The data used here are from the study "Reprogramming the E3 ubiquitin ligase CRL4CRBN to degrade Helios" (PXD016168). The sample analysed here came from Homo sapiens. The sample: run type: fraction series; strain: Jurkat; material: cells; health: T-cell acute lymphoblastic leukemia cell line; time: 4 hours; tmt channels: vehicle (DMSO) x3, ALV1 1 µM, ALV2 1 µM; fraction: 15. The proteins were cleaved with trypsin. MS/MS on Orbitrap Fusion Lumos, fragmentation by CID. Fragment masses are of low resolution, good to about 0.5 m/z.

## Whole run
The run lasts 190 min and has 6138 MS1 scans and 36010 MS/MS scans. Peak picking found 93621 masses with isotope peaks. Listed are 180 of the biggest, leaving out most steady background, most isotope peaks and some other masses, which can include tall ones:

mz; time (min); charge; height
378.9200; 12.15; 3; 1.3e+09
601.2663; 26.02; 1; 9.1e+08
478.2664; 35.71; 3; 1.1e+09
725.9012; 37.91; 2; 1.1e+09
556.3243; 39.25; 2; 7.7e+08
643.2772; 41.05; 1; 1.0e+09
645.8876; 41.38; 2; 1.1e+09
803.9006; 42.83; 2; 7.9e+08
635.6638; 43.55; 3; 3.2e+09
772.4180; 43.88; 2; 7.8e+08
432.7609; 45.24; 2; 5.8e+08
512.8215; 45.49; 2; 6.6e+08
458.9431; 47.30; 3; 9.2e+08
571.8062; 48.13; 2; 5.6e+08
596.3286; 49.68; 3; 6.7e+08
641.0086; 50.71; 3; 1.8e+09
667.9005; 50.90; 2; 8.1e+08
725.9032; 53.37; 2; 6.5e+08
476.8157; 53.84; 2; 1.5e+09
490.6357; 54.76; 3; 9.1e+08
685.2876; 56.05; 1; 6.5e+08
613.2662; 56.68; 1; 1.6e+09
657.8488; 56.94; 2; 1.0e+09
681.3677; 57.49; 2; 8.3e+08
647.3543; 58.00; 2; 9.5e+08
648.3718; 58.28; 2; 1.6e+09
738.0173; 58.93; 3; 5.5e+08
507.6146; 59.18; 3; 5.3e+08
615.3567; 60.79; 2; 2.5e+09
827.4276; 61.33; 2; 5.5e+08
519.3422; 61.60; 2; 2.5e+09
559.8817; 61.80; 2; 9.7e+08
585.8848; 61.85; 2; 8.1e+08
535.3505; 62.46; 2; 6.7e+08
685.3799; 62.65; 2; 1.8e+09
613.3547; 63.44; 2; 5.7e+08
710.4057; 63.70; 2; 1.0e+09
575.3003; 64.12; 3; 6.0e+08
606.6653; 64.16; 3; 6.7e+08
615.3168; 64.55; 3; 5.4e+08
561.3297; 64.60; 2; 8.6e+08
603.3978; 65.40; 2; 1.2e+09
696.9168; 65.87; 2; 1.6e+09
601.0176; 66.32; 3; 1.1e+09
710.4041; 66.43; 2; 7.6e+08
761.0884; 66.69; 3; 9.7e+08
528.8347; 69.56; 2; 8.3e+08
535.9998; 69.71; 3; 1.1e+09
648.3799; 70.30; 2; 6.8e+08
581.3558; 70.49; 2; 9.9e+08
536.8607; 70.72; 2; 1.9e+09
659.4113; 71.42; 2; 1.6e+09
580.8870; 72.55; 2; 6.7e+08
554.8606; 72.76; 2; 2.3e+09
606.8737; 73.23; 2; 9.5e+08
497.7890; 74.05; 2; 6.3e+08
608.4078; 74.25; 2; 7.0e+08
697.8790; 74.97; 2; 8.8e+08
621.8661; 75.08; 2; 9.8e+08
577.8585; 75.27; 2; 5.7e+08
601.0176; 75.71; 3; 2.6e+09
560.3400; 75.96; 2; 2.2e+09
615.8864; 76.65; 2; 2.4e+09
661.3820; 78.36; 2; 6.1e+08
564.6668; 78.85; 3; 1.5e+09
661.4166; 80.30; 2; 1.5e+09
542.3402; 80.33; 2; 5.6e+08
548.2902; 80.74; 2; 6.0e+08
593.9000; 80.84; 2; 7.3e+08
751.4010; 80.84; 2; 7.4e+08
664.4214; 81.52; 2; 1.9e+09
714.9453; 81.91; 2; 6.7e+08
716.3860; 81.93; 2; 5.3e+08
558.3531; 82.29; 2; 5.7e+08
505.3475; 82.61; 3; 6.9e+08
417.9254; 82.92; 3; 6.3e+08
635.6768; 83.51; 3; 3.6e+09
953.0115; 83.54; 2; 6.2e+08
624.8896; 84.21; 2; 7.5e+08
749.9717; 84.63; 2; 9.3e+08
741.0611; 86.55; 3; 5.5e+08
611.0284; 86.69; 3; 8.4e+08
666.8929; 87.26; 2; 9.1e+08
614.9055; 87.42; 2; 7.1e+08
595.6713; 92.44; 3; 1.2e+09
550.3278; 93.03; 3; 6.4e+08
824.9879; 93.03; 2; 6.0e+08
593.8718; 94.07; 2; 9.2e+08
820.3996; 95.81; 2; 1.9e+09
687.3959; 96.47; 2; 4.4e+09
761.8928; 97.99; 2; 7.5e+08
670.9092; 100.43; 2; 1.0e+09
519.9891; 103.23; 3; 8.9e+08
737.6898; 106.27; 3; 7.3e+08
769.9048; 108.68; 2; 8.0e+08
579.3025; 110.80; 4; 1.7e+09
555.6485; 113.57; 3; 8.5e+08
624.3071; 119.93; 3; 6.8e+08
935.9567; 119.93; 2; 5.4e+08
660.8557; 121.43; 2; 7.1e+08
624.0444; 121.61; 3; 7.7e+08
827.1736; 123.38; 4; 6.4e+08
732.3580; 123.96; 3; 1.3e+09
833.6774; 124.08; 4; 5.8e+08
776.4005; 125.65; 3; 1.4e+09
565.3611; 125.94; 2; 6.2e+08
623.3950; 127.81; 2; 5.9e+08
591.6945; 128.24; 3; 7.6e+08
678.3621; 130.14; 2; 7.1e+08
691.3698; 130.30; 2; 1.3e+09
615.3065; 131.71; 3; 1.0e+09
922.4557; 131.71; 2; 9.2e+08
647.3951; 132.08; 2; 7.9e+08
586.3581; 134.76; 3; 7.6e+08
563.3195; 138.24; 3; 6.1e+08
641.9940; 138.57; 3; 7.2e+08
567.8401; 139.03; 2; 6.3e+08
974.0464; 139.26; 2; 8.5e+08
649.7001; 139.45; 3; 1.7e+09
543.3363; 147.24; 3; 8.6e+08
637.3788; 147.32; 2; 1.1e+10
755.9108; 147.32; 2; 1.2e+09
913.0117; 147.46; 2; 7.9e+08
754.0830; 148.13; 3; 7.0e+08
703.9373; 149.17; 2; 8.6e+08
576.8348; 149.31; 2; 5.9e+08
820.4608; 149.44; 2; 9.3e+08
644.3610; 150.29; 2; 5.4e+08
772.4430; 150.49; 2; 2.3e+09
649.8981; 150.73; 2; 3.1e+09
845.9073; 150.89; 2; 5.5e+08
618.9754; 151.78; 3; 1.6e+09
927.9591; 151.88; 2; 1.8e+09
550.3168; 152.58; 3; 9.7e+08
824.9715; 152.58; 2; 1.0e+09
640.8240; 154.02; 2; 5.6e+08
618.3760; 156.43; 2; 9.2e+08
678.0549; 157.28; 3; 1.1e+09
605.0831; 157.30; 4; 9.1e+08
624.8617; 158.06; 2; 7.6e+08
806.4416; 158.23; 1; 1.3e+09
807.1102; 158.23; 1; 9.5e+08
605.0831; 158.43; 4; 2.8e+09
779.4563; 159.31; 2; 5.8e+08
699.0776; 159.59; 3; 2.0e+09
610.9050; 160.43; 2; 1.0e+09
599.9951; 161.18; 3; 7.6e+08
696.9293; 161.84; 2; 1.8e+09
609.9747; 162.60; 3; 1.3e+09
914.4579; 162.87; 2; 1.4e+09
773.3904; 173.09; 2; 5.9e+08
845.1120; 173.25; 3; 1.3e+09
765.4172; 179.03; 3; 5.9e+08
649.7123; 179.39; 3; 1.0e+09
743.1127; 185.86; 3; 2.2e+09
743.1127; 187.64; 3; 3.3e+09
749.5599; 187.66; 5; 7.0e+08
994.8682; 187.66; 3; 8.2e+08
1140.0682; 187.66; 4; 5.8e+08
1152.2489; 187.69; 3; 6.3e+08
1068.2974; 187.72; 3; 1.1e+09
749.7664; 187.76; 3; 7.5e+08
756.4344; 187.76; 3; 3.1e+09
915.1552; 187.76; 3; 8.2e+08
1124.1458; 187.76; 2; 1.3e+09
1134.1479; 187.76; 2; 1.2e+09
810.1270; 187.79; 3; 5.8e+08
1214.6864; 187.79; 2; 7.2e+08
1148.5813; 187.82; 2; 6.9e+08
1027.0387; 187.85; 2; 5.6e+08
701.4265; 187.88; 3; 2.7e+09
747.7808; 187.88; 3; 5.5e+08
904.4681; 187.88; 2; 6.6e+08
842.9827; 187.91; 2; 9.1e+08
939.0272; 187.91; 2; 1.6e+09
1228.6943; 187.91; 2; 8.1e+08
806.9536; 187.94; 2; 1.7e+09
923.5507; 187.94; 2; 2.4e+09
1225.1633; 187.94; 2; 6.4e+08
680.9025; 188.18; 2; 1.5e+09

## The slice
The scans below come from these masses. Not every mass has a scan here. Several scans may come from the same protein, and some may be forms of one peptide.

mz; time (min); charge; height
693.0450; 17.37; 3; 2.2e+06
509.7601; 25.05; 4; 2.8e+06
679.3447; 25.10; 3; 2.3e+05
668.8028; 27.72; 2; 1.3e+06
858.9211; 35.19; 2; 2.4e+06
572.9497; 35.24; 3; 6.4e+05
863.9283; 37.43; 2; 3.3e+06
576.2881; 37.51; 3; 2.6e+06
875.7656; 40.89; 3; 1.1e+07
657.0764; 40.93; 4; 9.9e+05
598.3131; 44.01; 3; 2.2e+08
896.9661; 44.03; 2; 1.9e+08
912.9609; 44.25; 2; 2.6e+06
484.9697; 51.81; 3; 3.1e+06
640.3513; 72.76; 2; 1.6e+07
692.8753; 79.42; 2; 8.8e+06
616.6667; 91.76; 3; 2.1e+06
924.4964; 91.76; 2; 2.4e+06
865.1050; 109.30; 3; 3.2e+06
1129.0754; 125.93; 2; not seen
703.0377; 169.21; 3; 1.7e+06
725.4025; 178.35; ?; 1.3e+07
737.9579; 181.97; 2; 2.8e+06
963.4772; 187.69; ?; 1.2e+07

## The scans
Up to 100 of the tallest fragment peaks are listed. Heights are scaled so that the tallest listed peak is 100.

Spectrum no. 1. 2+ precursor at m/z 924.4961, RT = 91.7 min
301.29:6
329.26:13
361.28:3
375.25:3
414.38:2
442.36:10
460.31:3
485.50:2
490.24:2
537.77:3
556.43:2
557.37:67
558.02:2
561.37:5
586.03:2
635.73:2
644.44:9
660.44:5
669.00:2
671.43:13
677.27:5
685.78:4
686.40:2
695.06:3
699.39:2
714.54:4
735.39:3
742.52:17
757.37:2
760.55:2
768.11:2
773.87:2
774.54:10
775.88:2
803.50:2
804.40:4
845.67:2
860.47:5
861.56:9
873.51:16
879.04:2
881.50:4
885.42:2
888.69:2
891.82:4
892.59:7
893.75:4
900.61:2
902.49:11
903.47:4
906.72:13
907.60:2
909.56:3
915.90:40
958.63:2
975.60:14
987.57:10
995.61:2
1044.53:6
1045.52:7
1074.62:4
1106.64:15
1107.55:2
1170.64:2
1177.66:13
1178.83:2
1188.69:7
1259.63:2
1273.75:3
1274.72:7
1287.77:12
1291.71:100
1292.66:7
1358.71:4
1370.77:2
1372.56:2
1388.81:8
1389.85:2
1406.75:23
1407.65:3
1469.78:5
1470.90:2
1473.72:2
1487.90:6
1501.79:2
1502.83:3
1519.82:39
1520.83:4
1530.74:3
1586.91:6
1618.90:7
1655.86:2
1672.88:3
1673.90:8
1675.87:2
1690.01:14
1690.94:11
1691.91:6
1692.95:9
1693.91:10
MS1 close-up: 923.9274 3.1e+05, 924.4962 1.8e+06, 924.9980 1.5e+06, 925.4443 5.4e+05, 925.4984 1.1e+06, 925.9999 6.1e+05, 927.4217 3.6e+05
Peptide: (tmt)-VLDNAMNSNVTVVSR
Confidence in the match: confident, 99%
Identified fragments:
a1: 301.29
b1: 329.26
y3: 361.28
a2: 414.38
b2: 442.36
y4: 460.31
b3: 557.37
y5: 561.37
y6: 660.44
b4: 671.43
a5: 714.54
b5: 742.52
y14++: 760.55
y7: 774.54
a6: 845.67
y8: 861.56
b6: 873.51
precursor-H2O++: 915.90
y9: 975.60
b7: 987.57
b8: 1074.62
y10: 1106.64
y10 M+1: 1107.55
b9-H2O: 1170.64
y11: 1177.66
y11 M+1: 1178.83
b9: 1188.69
y12-H2O: 1273.75
y12-NH3: 1274.72
b10: 1287.77
y12: 1291.71
y12 M+1: 1292.66
b11-H2O: 1370.77
y13: 1406.75
y13 M+1: 1407.65
b12-H2O: 1469.78
b12: 1487.90
y14-H2O: 1501.79
y14-NH3: 1502.83
y14: 1519.82
y14 M+1: 1520.83
b13: 1586.91
b14: 1673.90

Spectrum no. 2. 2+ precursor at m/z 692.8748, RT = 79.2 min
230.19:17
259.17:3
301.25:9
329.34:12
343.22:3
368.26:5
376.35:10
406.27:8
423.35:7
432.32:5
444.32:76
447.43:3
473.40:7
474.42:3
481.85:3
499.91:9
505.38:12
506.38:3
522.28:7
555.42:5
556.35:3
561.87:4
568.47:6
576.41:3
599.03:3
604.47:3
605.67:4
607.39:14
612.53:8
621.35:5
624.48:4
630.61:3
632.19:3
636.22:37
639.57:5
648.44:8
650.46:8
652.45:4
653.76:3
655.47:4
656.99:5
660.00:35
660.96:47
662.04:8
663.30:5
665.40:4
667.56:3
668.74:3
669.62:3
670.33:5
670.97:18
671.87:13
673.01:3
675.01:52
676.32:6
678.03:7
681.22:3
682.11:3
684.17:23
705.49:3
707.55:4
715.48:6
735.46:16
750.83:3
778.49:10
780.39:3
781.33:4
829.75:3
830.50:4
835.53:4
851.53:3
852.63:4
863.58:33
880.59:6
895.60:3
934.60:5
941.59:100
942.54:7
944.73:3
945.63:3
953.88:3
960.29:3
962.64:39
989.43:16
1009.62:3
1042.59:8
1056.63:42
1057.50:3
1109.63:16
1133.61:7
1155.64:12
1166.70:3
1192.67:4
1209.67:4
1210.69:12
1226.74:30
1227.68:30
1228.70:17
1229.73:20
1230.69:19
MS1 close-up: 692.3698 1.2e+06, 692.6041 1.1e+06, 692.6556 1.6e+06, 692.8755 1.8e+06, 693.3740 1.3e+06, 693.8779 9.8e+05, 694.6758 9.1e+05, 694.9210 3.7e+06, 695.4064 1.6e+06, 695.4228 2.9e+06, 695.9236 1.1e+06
Peptide: (tmt)-VDYQQVFTR
Confidence in the match: confident, 99%
Identified fragments:
y2-NH3: 259.17
a1: 301.25
b1: 329.34
y3-NH3: 406.27
y3: 423.35
b2: 444.32
y4-NH3: 505.38
y4-NH3 M+1: 506.38
y4: 522.28
b3: 607.39
y5: 650.46
precursor-H2O++: 684.17
b4: 735.46
y6: 778.49
a5: 835.53
b5: 863.58
a6: 934.60
y7: 941.59
y7 M+1: 942.54
b6: 962.64
y8: 1056.63
y8 M+1: 1057.50
b7: 1109.63
b8-H2O: 1192.67
b8: 1210.69

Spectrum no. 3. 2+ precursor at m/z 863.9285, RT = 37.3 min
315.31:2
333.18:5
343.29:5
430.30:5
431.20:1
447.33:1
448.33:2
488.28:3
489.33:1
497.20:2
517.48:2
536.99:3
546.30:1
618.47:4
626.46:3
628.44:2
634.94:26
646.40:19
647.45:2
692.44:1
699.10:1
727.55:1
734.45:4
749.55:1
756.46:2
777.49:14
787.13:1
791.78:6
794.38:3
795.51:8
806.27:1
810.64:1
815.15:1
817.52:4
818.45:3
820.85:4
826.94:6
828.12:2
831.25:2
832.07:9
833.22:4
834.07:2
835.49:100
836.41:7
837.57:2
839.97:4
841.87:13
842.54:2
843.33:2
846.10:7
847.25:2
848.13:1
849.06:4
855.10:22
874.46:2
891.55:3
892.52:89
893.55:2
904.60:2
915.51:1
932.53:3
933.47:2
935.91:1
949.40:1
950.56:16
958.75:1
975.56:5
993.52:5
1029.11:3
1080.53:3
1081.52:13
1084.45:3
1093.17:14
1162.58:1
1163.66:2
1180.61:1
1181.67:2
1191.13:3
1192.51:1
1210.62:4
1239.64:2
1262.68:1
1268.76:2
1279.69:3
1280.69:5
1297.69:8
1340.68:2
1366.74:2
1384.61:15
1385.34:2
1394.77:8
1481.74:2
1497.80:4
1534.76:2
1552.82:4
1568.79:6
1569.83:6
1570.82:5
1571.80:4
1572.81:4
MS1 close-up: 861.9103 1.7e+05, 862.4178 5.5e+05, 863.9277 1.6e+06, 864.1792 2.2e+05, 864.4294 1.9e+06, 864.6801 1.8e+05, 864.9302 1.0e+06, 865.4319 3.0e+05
Peptide: (tmt)-LSSEMN(deam)TSTVNSAR
Confidence in the match: confident, 99%
Identified fragments:
y3: 333.18
b1: 343.29
y4: 447.33
a4: 618.47
b4: 646.40
y7: 734.45
b5: 777.49
y8-H2O: 817.52
y8: 835.49
y8 M+1: 836.41
precursor-H2O++: 855.10
b6: 892.52
b6 M+1: 893.55
y9-H2O: 932.53
y9: 950.56
b7-H2O: 975.56
b7: 993.52
b8: 1080.53
y10: 1081.52
b9-H2O: 1163.66
b9: 1181.67
y11: 1210.62
y12-H2O: 1279.69
b10: 1280.69
y12: 1297.69
y13: 1384.61
b11: 1394.77
b12: 1481.74
b13: 1552.82

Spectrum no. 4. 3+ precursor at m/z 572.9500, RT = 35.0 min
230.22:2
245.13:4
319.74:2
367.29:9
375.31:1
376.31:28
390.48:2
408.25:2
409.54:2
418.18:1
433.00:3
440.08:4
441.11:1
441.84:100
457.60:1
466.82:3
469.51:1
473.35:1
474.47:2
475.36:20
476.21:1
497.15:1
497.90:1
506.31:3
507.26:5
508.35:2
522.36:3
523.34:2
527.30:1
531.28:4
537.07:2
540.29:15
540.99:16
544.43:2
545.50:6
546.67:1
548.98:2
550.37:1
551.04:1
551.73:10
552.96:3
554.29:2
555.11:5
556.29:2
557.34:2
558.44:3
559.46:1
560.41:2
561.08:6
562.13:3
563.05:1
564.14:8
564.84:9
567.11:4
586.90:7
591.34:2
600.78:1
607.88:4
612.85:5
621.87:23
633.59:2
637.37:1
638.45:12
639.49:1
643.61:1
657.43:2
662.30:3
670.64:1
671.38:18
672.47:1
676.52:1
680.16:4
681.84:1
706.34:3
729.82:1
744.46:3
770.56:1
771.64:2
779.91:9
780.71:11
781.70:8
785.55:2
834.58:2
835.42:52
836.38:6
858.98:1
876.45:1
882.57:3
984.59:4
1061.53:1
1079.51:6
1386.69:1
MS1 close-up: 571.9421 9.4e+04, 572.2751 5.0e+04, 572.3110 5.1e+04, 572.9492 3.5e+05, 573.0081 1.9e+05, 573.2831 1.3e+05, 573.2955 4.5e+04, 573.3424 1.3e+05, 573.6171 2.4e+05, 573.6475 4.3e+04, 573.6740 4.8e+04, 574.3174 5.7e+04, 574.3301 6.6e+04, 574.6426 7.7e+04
Peptide: (tmt)-SNC(cam)DEPM(ox)YVK(tmt)
Confidence in the match: confident, 99%
Identified fragments:
y1: 376.31
y5++: 441.84
b6++: 466.82
y2: 475.36
y2 M+1: 476.21
y6++: 506.31
b7-H2O++: 531.28
b7++: 540.29
precursor-H2O+++: 567.11
b3: 591.34
b8-H2O++: 612.85
b8++: 621.87
y3: 638.45
y3 M+1: 639.49
b9-H2O++: 662.30
b9++: 671.38
b4: 706.34
y4: 785.55
b5: 835.42
b5 M+1: 836.38
y5: 882.57
b7: 1079.51

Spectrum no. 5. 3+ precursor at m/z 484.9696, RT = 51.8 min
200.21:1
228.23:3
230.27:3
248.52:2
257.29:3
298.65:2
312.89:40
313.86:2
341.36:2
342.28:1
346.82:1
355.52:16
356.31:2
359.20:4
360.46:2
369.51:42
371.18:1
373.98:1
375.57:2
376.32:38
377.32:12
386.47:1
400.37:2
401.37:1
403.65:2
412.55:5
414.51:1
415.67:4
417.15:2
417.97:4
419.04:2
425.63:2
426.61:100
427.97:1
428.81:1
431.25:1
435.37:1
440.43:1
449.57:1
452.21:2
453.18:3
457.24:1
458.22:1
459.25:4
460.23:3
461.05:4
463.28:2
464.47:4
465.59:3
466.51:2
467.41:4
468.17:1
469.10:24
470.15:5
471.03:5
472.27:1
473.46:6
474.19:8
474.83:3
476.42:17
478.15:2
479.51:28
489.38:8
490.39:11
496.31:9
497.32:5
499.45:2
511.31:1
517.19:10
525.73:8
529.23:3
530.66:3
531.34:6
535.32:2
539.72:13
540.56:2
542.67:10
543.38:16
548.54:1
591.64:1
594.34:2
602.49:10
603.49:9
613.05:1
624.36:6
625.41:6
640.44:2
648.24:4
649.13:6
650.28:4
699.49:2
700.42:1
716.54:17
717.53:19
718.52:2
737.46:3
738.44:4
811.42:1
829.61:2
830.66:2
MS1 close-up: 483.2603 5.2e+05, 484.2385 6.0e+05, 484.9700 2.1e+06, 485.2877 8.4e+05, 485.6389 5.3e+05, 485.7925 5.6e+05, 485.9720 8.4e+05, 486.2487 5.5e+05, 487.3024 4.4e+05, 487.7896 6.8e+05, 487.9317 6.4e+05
Peptide: (tmt)-EHQINLIK(tmt)
Confidence in the match: confident, 99%
Identified fragments:
b3++: 312.89
b1: 359.20
b4++: 369.51
y1: 376.32
y1 M+1: 377.32
b5++: 426.61
y6++: 479.51
y2: 489.38
b2: 496.31
b7++ or y7-NH3++: 539.72
y3: 602.49
b3: 624.36
y4: 716.54
b4: 737.46

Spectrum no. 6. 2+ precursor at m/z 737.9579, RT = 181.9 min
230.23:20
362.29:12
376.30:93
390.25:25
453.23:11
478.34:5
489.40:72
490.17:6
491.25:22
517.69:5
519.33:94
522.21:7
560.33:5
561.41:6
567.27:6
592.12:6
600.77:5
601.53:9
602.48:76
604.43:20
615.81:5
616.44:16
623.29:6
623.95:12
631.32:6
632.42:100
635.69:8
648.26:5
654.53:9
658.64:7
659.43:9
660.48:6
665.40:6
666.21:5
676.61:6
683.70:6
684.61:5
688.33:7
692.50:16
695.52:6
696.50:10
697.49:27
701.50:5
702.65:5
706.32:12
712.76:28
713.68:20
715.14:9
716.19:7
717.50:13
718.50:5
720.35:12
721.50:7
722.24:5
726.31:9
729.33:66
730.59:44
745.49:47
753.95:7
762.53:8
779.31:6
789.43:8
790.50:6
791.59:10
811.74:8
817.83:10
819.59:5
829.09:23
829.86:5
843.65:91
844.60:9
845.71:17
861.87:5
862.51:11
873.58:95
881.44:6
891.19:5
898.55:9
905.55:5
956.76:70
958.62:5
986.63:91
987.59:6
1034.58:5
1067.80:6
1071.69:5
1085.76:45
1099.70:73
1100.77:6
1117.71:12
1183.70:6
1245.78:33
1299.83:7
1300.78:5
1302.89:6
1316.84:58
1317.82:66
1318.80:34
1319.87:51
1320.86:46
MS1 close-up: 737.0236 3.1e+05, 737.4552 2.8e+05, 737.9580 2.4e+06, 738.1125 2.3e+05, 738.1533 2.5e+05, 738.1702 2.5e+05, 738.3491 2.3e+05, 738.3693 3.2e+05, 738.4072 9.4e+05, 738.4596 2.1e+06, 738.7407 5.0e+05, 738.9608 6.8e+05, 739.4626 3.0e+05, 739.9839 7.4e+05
Peptide: (tmt)-C(cam)EILQLLK(tmt)
Confidence in the match: confident, 99%
Identified fragments:
a1: 362.29
y1: 376.30
b1: 390.25
y2: 489.40
a2: 491.25
b2: 519.33
y3: 602.48
a3: 604.43
b3: 632.42
a4: 717.50
precursor-H2O++: 729.33
y4: 730.59
b4: 745.49
y5: 843.65
y5 M+1: 844.60
b5: 873.58
y6: 956.76
a6: 958.62
b6: 986.63
b6 M+1: 987.59
y7-H2O: 1067.80
a7: 1071.69
y7: 1085.76
b7: 1099.70
b7 M+1: 1100.77

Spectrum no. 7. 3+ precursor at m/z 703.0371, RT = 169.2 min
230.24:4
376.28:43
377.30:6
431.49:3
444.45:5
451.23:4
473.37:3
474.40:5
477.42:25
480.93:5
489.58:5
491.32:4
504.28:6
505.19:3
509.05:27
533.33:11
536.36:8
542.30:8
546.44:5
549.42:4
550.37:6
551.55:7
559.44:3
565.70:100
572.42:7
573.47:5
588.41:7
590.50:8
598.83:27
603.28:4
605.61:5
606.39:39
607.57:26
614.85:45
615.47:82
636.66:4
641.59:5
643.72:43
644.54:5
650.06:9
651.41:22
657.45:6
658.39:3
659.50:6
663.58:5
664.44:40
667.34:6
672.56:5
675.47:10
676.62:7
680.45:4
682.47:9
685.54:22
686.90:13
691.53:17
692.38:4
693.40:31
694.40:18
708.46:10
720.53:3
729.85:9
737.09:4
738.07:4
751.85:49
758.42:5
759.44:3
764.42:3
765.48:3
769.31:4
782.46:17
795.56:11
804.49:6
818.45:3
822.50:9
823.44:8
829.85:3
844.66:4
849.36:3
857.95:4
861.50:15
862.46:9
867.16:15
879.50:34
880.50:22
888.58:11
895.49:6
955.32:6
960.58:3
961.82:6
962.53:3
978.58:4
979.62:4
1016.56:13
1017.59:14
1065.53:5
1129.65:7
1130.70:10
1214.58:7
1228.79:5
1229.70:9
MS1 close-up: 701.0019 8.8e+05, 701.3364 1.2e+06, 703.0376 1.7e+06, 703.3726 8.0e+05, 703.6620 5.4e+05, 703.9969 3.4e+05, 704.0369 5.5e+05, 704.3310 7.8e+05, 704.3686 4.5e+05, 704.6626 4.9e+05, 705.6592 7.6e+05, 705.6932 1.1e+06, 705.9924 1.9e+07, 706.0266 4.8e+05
Peptide: (tmt)-TAAVWEEIVGESN(deam)DK(tmt)
Confidence in the match: fairly confident, 90%
Identified fragments:
y1: 376.28
y1 M+1: 377.30
y2: 491.32
b7++: 509.05
y8++: 546.44
b8++: 565.70
b4: 572.42
y3: 606.39
b9++: 614.85
b10++: 643.72
y10++: 675.47
y4: 693.40
y4 M+1: 694.40
b12++: 751.85
b5: 758.42
y5: 822.50
y6-H2O: 861.50
y6: 879.50
y6 M+1: 880.50
y7: 978.58
b7: 1016.56
b8: 1129.65
b9: 1228.79

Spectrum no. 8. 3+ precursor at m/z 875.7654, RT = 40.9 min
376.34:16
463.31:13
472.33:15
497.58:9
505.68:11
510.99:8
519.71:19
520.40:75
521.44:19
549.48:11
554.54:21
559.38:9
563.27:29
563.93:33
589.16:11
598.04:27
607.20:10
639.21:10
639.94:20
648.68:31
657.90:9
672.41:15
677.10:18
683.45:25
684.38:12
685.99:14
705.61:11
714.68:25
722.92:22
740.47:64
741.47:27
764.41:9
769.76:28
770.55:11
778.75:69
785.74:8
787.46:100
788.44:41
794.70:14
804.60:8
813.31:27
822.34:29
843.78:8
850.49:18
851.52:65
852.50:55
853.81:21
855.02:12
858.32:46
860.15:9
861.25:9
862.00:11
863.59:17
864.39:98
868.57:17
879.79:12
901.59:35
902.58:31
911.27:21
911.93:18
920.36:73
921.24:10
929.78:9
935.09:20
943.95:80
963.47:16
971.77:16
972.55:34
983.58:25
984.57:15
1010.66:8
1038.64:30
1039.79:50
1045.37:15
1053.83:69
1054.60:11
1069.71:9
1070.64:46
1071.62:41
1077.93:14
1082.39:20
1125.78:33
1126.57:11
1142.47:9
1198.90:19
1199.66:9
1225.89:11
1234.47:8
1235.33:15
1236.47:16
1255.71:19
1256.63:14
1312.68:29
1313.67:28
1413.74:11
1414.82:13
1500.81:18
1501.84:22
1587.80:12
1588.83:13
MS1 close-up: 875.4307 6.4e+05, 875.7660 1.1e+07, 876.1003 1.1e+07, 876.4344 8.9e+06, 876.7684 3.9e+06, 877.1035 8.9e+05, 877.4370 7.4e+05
Peptide: (tmt)-LESIDNHSSTGGQSDQGYGSK(tmt)
Confidence in the match: confident, 99%
Identified fragments:
y1: 376.34
y2: 463.31
b2: 472.33
y3: 520.40
y3 M+1: 521.44
b3: 559.38
b4: 672.41
b11-H2O++: 677.10
y4: 683.45
y4 M+1: 684.38
b11++: 685.99
b12-H2O++: 705.61
b12++: 714.68
y5: 740.47
y5 M+1: 741.47
b13++: 778.75
b5: 787.46
b5 M+1: 788.44
y14++: 794.70
y6-H2O: 850.49
y6-NH3: 851.52
y6: 868.57
b15++: 879.79
b6: 901.59
y16++: 920.36
y7: 983.58
y7 M+1: 984.57
a7: 1010.66
b7: 1038.64
b18++: 1053.83
y8: 1070.64
b19++: 1082.39
b20++: 1125.78
y10: 1255.71
y10 M+1: 1256.63
y11: 1312.68
y12: 1413.74
y13: 1500.81
y14: 1587.80
y14 M+1: 1588.83

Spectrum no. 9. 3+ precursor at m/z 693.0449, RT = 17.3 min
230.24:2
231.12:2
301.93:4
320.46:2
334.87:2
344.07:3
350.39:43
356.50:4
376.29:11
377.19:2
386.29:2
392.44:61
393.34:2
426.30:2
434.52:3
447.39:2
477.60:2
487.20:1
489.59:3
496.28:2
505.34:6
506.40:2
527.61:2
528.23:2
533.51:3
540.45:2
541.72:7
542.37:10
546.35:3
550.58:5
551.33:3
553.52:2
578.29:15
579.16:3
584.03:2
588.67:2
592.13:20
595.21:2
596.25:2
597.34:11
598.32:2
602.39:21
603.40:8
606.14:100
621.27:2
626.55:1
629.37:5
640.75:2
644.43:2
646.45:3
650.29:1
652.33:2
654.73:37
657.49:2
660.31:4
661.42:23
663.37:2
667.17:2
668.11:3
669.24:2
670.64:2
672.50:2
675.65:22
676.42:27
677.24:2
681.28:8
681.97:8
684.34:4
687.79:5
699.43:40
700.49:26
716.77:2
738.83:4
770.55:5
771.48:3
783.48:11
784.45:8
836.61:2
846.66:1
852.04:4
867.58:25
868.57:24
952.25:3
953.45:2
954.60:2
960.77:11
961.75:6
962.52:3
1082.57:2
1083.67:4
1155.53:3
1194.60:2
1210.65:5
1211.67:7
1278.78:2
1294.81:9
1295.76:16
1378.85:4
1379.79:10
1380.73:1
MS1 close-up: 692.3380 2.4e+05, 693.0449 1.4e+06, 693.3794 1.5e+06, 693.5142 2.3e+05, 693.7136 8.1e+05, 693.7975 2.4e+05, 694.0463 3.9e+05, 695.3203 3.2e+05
Peptide: (tmt)-RGPQDGNQQPAPPEK(tmt)
Confidence in the match: confident, 99%
Identified fragments:
y4++: 350.39
y1: 376.29
y1 M+1: 377.19
b1: 386.29
b5++: 392.44
y2: 505.34
y2 M+1: 506.40
b8++: 541.72
y3: 602.39
y3 M+1: 603.40
b9++: 606.14
b10++: 654.73
y4: 699.43
y5: 770.55
y5 M+1: 771.48
b5: 783.48
y6: 867.58
b7: 954.60
b8: 1082.57
b9: 1210.65
y10: 1294.81
b11: 1378.85

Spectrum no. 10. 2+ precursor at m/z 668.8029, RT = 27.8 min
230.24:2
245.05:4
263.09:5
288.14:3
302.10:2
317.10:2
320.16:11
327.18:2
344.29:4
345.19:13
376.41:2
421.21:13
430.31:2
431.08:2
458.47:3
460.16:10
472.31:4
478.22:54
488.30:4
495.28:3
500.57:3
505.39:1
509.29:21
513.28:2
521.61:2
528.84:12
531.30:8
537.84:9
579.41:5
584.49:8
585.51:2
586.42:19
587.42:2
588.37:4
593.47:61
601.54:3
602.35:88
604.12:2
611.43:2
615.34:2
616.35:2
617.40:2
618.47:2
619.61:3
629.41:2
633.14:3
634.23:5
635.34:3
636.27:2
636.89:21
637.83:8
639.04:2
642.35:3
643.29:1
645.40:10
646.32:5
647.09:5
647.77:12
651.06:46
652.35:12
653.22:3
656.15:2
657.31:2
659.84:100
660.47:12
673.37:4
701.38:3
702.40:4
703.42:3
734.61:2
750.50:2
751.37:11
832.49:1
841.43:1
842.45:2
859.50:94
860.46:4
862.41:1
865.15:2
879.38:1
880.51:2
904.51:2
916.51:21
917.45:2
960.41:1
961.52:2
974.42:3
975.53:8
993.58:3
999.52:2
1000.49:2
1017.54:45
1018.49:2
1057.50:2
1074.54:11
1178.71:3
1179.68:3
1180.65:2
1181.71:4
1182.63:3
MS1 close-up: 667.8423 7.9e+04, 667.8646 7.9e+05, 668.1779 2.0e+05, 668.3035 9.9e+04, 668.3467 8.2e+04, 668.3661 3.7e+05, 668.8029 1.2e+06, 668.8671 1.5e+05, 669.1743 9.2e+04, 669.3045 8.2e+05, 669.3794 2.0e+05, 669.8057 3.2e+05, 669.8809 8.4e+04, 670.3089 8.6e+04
Peptide: (tmt)-NQNSWGTGED
Confidence in the match: confident, 99%
Identified fragments:
y2-H2O: 245.05
y2: 263.09
y3-H2O: 302.10
y3: 320.16
b1: 344.29
y4: 421.21
y5-H2O: 460.16
b2: 472.31
y5: 478.22
b3: 586.42
b3 M+1: 587.42
a4: 645.40
precursor-H2O++: 659.84
b4: 673.37
y7: 751.37
b5-NH3: 842.45
b5: 859.50
b5 M+1: 860.46
b6: 916.51
b6 M+1: 917.45
y9: 993.58
b7-NH3: 1000.49
b7: 1017.54
b7 M+1: 1018.49
b8: 1074.54

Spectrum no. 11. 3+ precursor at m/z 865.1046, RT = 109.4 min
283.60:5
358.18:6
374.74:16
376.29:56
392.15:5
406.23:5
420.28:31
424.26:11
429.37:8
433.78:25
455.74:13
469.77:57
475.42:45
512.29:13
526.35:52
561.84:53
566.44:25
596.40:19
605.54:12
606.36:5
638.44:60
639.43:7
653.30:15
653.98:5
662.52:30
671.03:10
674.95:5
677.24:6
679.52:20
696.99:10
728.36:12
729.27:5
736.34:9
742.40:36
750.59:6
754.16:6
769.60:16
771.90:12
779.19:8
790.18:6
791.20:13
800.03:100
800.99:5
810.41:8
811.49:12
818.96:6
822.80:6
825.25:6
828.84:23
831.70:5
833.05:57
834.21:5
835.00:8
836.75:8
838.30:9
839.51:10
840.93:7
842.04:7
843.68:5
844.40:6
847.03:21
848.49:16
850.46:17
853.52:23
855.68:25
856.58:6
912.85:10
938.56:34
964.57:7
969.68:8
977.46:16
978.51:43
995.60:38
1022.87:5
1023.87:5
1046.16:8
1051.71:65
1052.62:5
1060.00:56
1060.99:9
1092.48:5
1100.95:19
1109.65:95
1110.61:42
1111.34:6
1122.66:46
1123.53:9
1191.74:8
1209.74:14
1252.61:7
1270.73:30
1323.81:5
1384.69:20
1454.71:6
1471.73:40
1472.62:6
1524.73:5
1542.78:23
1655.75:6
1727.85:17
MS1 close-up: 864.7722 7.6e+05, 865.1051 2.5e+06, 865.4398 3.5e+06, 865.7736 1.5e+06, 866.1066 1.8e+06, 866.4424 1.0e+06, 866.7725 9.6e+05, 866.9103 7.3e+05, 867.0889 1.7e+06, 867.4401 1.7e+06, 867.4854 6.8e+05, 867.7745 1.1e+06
Relative to scan 4, this peptide measures about 876.46 Da heavier. Recurring here: that scan's y1, y2 and y3. Moved by the same mass, divided by the ion's charge: scan 4's b7++ to 978.51 (b15++ here), b8++ to 1060.00 (b16++ here), b9++ to 1109.65 (b17++ here).
Peptide: (tmt)-QAHLC(cam)VLASNC(cam)DEPMYVK(tmt)
Confidence in the match: confident, 99%
Identified fragments:
b1: 358.18
y1: 376.29
b5++: 420.28
b2: 429.37
y5++: 433.78
b6++: 469.77
y2: 475.42
b7++: 526.35
b8++: 561.84
b3: 566.44
b9-H2O++: 596.40
b9++: 605.54
y3: 638.44
y3 M+1: 639.43
b10-H2O++: 653.30
b10++: 662.52
b4: 679.52
y10++: 736.34
b11++: 742.40
y4: 769.60
y11++: 771.90
b12++: 800.03
a5: 811.49
y12++: 828.84
b5: 839.51
y5-H2O: 848.49
b13-H2O++: 855.68
b14++: 912.85
b6: 938.56
b15-H2O++: 969.68
b15++: 978.51
y6: 995.60
b7: 1051.71
b7 M+1: 1052.62
b16++: 1060.00
b17++: 1109.65
y7: 1110.61
b8: 1122.66
b8 M+1: 1123.53
b9-H2O: 1191.74
b9: 1209.74
y8-H2O: 1252.61
y8: 1270.73
b10: 1323.81
y9: 1384.69
y10-NH3: 1454.71
y10: 1471.73
y10 M+1: 1472.62
y11-H2O: 1524.73
y11: 1542.78
y12: 1655.75
b13: 1727.85

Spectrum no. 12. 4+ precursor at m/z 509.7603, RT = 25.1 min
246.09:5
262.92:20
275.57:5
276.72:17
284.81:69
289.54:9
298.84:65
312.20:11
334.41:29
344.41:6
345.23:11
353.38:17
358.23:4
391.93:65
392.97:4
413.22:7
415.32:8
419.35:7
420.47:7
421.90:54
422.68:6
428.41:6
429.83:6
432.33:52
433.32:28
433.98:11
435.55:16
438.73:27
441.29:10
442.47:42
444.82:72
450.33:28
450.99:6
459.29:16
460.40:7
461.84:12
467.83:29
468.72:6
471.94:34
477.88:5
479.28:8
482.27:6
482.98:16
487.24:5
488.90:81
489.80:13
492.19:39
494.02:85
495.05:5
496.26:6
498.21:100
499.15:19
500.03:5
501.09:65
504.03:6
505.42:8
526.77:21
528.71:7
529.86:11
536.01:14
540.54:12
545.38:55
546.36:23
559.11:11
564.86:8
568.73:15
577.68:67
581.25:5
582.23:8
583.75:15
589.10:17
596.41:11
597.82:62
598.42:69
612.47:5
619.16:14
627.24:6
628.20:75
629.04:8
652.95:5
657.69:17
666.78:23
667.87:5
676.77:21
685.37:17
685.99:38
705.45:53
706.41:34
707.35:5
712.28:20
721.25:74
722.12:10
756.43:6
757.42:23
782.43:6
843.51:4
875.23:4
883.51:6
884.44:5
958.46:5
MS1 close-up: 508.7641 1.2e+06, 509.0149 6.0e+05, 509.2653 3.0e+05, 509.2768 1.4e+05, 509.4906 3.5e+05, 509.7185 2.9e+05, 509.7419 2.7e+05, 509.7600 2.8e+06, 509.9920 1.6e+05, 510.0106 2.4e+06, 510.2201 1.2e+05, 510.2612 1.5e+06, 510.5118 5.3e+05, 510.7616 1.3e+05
Peptide: (tmt)-QTHADTPVDHC(cam)LSGIR
Confidence in the match: confident, 99%
Identified fragments:
b3++: 298.84
b4++: 334.41
y3: 345.23
b1: 358.23
b5++: 391.93
y4-NH3: 415.32
y7++: 421.90
y4: 432.33
b2-H2O: 441.29
b6++: 442.47
b10+++: 444.82
b2: 459.29
y8++: 479.28
b11+++: 498.21
b8++: 540.54
y5: 545.38
y5 M+1: 546.36
y10++: 577.68
b3: 596.41
b9++: 597.82
y11++: 628.20
b10++: 666.78
y12++: 685.37
y6: 705.45
y13++: 721.25
b5: 782.43
b6: 883.51

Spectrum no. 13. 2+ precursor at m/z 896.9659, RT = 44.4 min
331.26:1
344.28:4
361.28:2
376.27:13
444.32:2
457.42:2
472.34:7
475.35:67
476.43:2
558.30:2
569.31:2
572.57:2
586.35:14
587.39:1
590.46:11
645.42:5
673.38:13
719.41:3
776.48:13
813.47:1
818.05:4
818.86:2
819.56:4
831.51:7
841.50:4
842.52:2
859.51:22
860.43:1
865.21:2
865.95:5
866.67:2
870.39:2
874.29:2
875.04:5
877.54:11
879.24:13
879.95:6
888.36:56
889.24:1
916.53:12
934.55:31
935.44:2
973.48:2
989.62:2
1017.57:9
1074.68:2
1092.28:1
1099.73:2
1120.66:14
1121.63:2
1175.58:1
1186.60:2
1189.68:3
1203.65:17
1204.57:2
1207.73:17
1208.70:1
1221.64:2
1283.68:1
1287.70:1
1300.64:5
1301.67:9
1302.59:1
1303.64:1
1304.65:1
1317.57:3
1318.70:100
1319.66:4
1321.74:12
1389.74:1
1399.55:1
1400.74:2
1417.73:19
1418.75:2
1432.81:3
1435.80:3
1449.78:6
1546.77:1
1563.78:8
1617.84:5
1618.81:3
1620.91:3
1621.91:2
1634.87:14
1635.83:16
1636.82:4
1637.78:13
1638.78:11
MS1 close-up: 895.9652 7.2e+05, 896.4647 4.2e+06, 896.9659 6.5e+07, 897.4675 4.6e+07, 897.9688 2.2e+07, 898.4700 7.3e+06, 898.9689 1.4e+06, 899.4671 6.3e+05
Compared with scan 10, this peptide measures about 456.33 Da heavier. Recurring here: scan 10's b1, b2, b3, b4, b5, b6, b7 and b8. Shifted by that mass: scan 10's y2 to 719.41 (y4 here), y3 to 776.48 (y5 here), y4 to 877.54 (y6 here), y5 to 934.55 (y7 here), y7 to 1207.73 (y9 here).
Peptide: (tmt)-NQNSWGTGEDVK(tmt)
Confidence in the match: confident, 99%
Identified fragments:
b1: 344.28
y1: 376.27
a2: 444.32
b2: 472.34
y2: 475.35
y2 M+1: 476.43
y3-H2O: 572.57
b3: 586.35
b3 M+1: 587.39
y3: 590.46
a4: 645.42
b4: 673.38
y4: 719.41
y5: 776.48
a5: 831.51
b5-H2O: 841.50
b5: 859.51
y6: 877.54
precursor-H2O++: 888.36
b6: 916.53
y7: 934.55
y7 M+1: 935.44
b7: 1017.57
b8: 1074.68
y8: 1120.66
y8 M+1: 1121.63
y9-H2O: 1189.68
b9: 1203.65
b9 M+1: 1204.57
y9: 1207.73
y9 M+1: 1208.70
b10-H2O: 1300.64
b10-NH3: 1301.67
b10-NH3 M+1: 1302.59
b10: 1318.70
b10 M+1: 1319.66
y10: 1321.74
b11: 1417.73
b11 M+1: 1418.75
y11-NH3: 1432.81
y11: 1449.78

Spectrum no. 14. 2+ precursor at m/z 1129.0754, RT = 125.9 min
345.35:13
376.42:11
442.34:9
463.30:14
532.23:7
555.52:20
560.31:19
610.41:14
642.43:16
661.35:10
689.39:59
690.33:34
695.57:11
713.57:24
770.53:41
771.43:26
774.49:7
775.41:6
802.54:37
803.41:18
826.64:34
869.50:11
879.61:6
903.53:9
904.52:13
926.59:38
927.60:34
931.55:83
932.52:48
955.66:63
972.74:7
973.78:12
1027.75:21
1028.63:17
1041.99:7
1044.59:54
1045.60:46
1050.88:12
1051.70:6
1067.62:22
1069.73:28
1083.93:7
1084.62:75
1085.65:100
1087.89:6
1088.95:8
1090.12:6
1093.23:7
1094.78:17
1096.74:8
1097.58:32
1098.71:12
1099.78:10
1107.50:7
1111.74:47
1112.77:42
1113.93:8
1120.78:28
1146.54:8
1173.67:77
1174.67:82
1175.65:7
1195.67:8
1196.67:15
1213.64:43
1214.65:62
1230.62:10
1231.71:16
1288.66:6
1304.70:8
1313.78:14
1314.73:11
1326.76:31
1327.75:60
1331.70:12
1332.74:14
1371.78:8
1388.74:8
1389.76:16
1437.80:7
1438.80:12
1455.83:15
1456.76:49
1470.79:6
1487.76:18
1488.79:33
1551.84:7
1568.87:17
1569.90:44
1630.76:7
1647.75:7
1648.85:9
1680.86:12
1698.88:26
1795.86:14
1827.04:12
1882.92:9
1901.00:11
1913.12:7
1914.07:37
Peptide: (tmt)-DSQELELEGTGVC(cam)FSK(tmt)
Confidence in the match: confident, 99%
Identified fragments:
b1: 345.35
y1: 376.42
y2: 463.30
a3: 532.23
b3: 560.31
y3: 610.41
a4: 661.35
b4: 689.39
b4 M+1: 690.33
y4: 770.53
y4 M+1: 771.43
a5: 774.49
b5: 802.54
b5 M+1: 803.41
y5: 869.50
a6: 903.53
y14-H2O++: 904.52
y6: 926.59
b6: 931.55
b6 M+1: 932.52
y7: 1027.75
y7 M+1: 1028.63
b7: 1044.59
y8-NH3: 1067.62
y8: 1084.62
b8: 1173.67
y9-H2O: 1195.67
y9-NH3: 1196.67
y9: 1213.64
b9: 1230.62
b10-H2O: 1313.78
y10: 1326.76
b10: 1331.70
b11-NH3: 1371.78
b11: 1388.74
y11-H2O: 1437.80
y11-NH3: 1438.80
y11: 1455.83
b12-NH3: 1470.79
b12: 1487.76
y12-NH3: 1551.84
y12: 1568.87
b13-NH3: 1630.76
b13: 1647.75
y13-NH3: 1680.86
y15: 1913.12

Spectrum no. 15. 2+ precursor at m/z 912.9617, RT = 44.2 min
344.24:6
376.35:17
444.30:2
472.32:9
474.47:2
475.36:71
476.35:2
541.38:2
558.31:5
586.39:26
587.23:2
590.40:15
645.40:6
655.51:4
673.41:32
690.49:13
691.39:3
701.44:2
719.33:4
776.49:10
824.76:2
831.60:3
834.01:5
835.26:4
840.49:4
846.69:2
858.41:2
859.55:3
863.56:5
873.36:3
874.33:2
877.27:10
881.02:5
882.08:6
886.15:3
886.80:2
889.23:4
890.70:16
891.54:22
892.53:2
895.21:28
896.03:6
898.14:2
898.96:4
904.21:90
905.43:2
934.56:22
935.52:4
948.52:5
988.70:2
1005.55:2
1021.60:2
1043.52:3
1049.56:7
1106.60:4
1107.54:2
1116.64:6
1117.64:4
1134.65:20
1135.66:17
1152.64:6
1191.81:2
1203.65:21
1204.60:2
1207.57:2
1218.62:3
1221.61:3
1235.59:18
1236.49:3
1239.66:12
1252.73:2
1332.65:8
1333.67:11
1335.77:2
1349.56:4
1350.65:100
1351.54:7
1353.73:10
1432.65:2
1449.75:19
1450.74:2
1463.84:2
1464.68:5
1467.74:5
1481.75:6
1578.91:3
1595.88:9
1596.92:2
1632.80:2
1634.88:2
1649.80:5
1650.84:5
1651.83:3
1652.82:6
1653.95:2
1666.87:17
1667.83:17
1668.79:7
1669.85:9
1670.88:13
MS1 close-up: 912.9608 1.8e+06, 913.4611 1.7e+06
Against scan 13, the neutral mass is about 31.99 Da heavier. Recurring here: scan 13's b3, b4, y1, y2, y3, y4, y5 and y7. Shifted by that mass: that scan's b5 to 891.54, b6 to 948.52, b7 to 1049.56, b8 to 1106.60, b9 to 1235.59.
Peptide: (tmt)-NQNSW(diox)GTGEDVK(tmt)
Confidence in the match: fairly confident, 90%
Identified fragments:
b1: 344.24
y1: 376.35
a2: 444.30
b2: 472.32
y2: 475.36
y2 M+1: 476.35
a3: 558.31
b3: 586.39
b3 M+1: 587.23
y3: 590.40
a4: 645.40
b4-H2O: 655.51
b4: 673.41
y4-H2O: 701.44
y4: 719.33
y5: 776.49
y6-H2O: 859.55
a5: 863.56
b5-H2O: 873.36
b5-H2O M+1: 874.33
b5: 891.54
b5 M+1: 892.53
precursor-H2O++: 904.21
y7: 934.56
y7 M+1: 935.52
b6: 948.52
b7: 1049.56
b8: 1106.60
b8 M+1: 1107.54
y8-H2O: 1134.65
y8-H2O M+1: 1135.66
y8: 1152.64
b9-NH3: 1218.62
y9-H2O: 1221.61
b9: 1235.59
b9 M+1: 1236.49
y9: 1239.66
b10-H2O: 1332.65
b10-NH3: 1333.67
y10-H2O: 1335.77
b10: 1350.65
b10 M+1: 1351.54
y10: 1353.73
b11-NH3: 1432.65
b11: 1449.75
b11 M+1: 1450.74
y11-H2O: 1463.84
y11-NH3: 1464.68
y11: 1481.75

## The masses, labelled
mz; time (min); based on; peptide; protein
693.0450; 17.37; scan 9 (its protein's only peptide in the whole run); (tmt)-RGPQDGNQQPAPPEK(tmt); PLEKHO1 (rests on one peptide)
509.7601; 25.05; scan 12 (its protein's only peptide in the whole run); (tmt)-QTHADTPVDHC(cam)LSGIR; FAM111B (rests on one peptide)
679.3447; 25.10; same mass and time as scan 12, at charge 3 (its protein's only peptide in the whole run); (tmt)-QTHADTPVDHC(cam)LSGIR; FAM111B (rests on one peptide)
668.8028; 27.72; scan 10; (tmt)-NQNSWGTGED; LMNB1
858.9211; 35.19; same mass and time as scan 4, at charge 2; (tmt)-SNC(cam)DEPM(ox)YVK(tmt); RPS12
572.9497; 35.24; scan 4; (tmt)-SNC(cam)DEPM(ox)YVK(tmt); RPS12
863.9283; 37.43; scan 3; (tmt)-LSSEMN(deam)TSTVNSAR; LMNB1
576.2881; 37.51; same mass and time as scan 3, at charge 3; (tmt)-LSSEMN(deam)TSTVNSAR; LMNB1
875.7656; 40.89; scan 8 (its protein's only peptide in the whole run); (tmt)-LESIDNHSSTGGQSDQGYGSK(tmt); DENND4C (rests on one peptide)
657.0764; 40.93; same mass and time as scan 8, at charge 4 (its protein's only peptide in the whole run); (tmt)-LESIDNHSSTGGQSDQGYGSK(tmt); DENND4C (rests on one peptide)
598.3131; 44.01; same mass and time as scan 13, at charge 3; (tmt)-NQNSWGTGEDVK(tmt); LMNB1
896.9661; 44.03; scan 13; (tmt)-NQNSWGTGEDVK(tmt); LMNB1
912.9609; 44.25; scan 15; (tmt)-NQNSW(diox)GTGEDVK(tmt); LMNB1
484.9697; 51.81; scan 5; (tmt)-EHQINLIK(tmt); RPS12
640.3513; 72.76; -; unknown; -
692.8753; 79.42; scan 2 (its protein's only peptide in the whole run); (tmt)-VDYQQVFTR; LSM11 (rests on one peptide)
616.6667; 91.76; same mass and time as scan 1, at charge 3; (tmt)-VLDNAMNSNVTVVSR; KMT2C
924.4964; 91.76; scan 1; (tmt)-VLDNAMNSNVTVVSR; KMT2C
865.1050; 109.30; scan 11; (tmt)-QAHLC(cam)VLASNC(cam)DEPMYVK(tmt); RPS12
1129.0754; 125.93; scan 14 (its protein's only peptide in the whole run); (tmt)-DSQELELEGTGVC(cam)FSK(tmt); MRNIP (rests on one peptide)
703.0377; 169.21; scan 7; (tmt)-TAAVWEEIVGESN(deam)DK(tmt); SEH1L
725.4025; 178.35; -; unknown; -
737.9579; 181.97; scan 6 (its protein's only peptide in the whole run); (tmt)-C(cam)EILQLLK(tmt); ATM (rests on one peptide)
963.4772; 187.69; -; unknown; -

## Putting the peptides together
- Scans 3, 10, 13 and 15: 3 peptides of Lamin-B1 (LMNB1, P20700). These scans cover residues 277-290 and 517-528 of its 586 residues.
- Scans 4, 5 and 11: 3 peptides of Small ribosomal subunit protein eS12 (RPS12, P25398). These scans cover residues 46-63 and 71-78 of its 132 residues.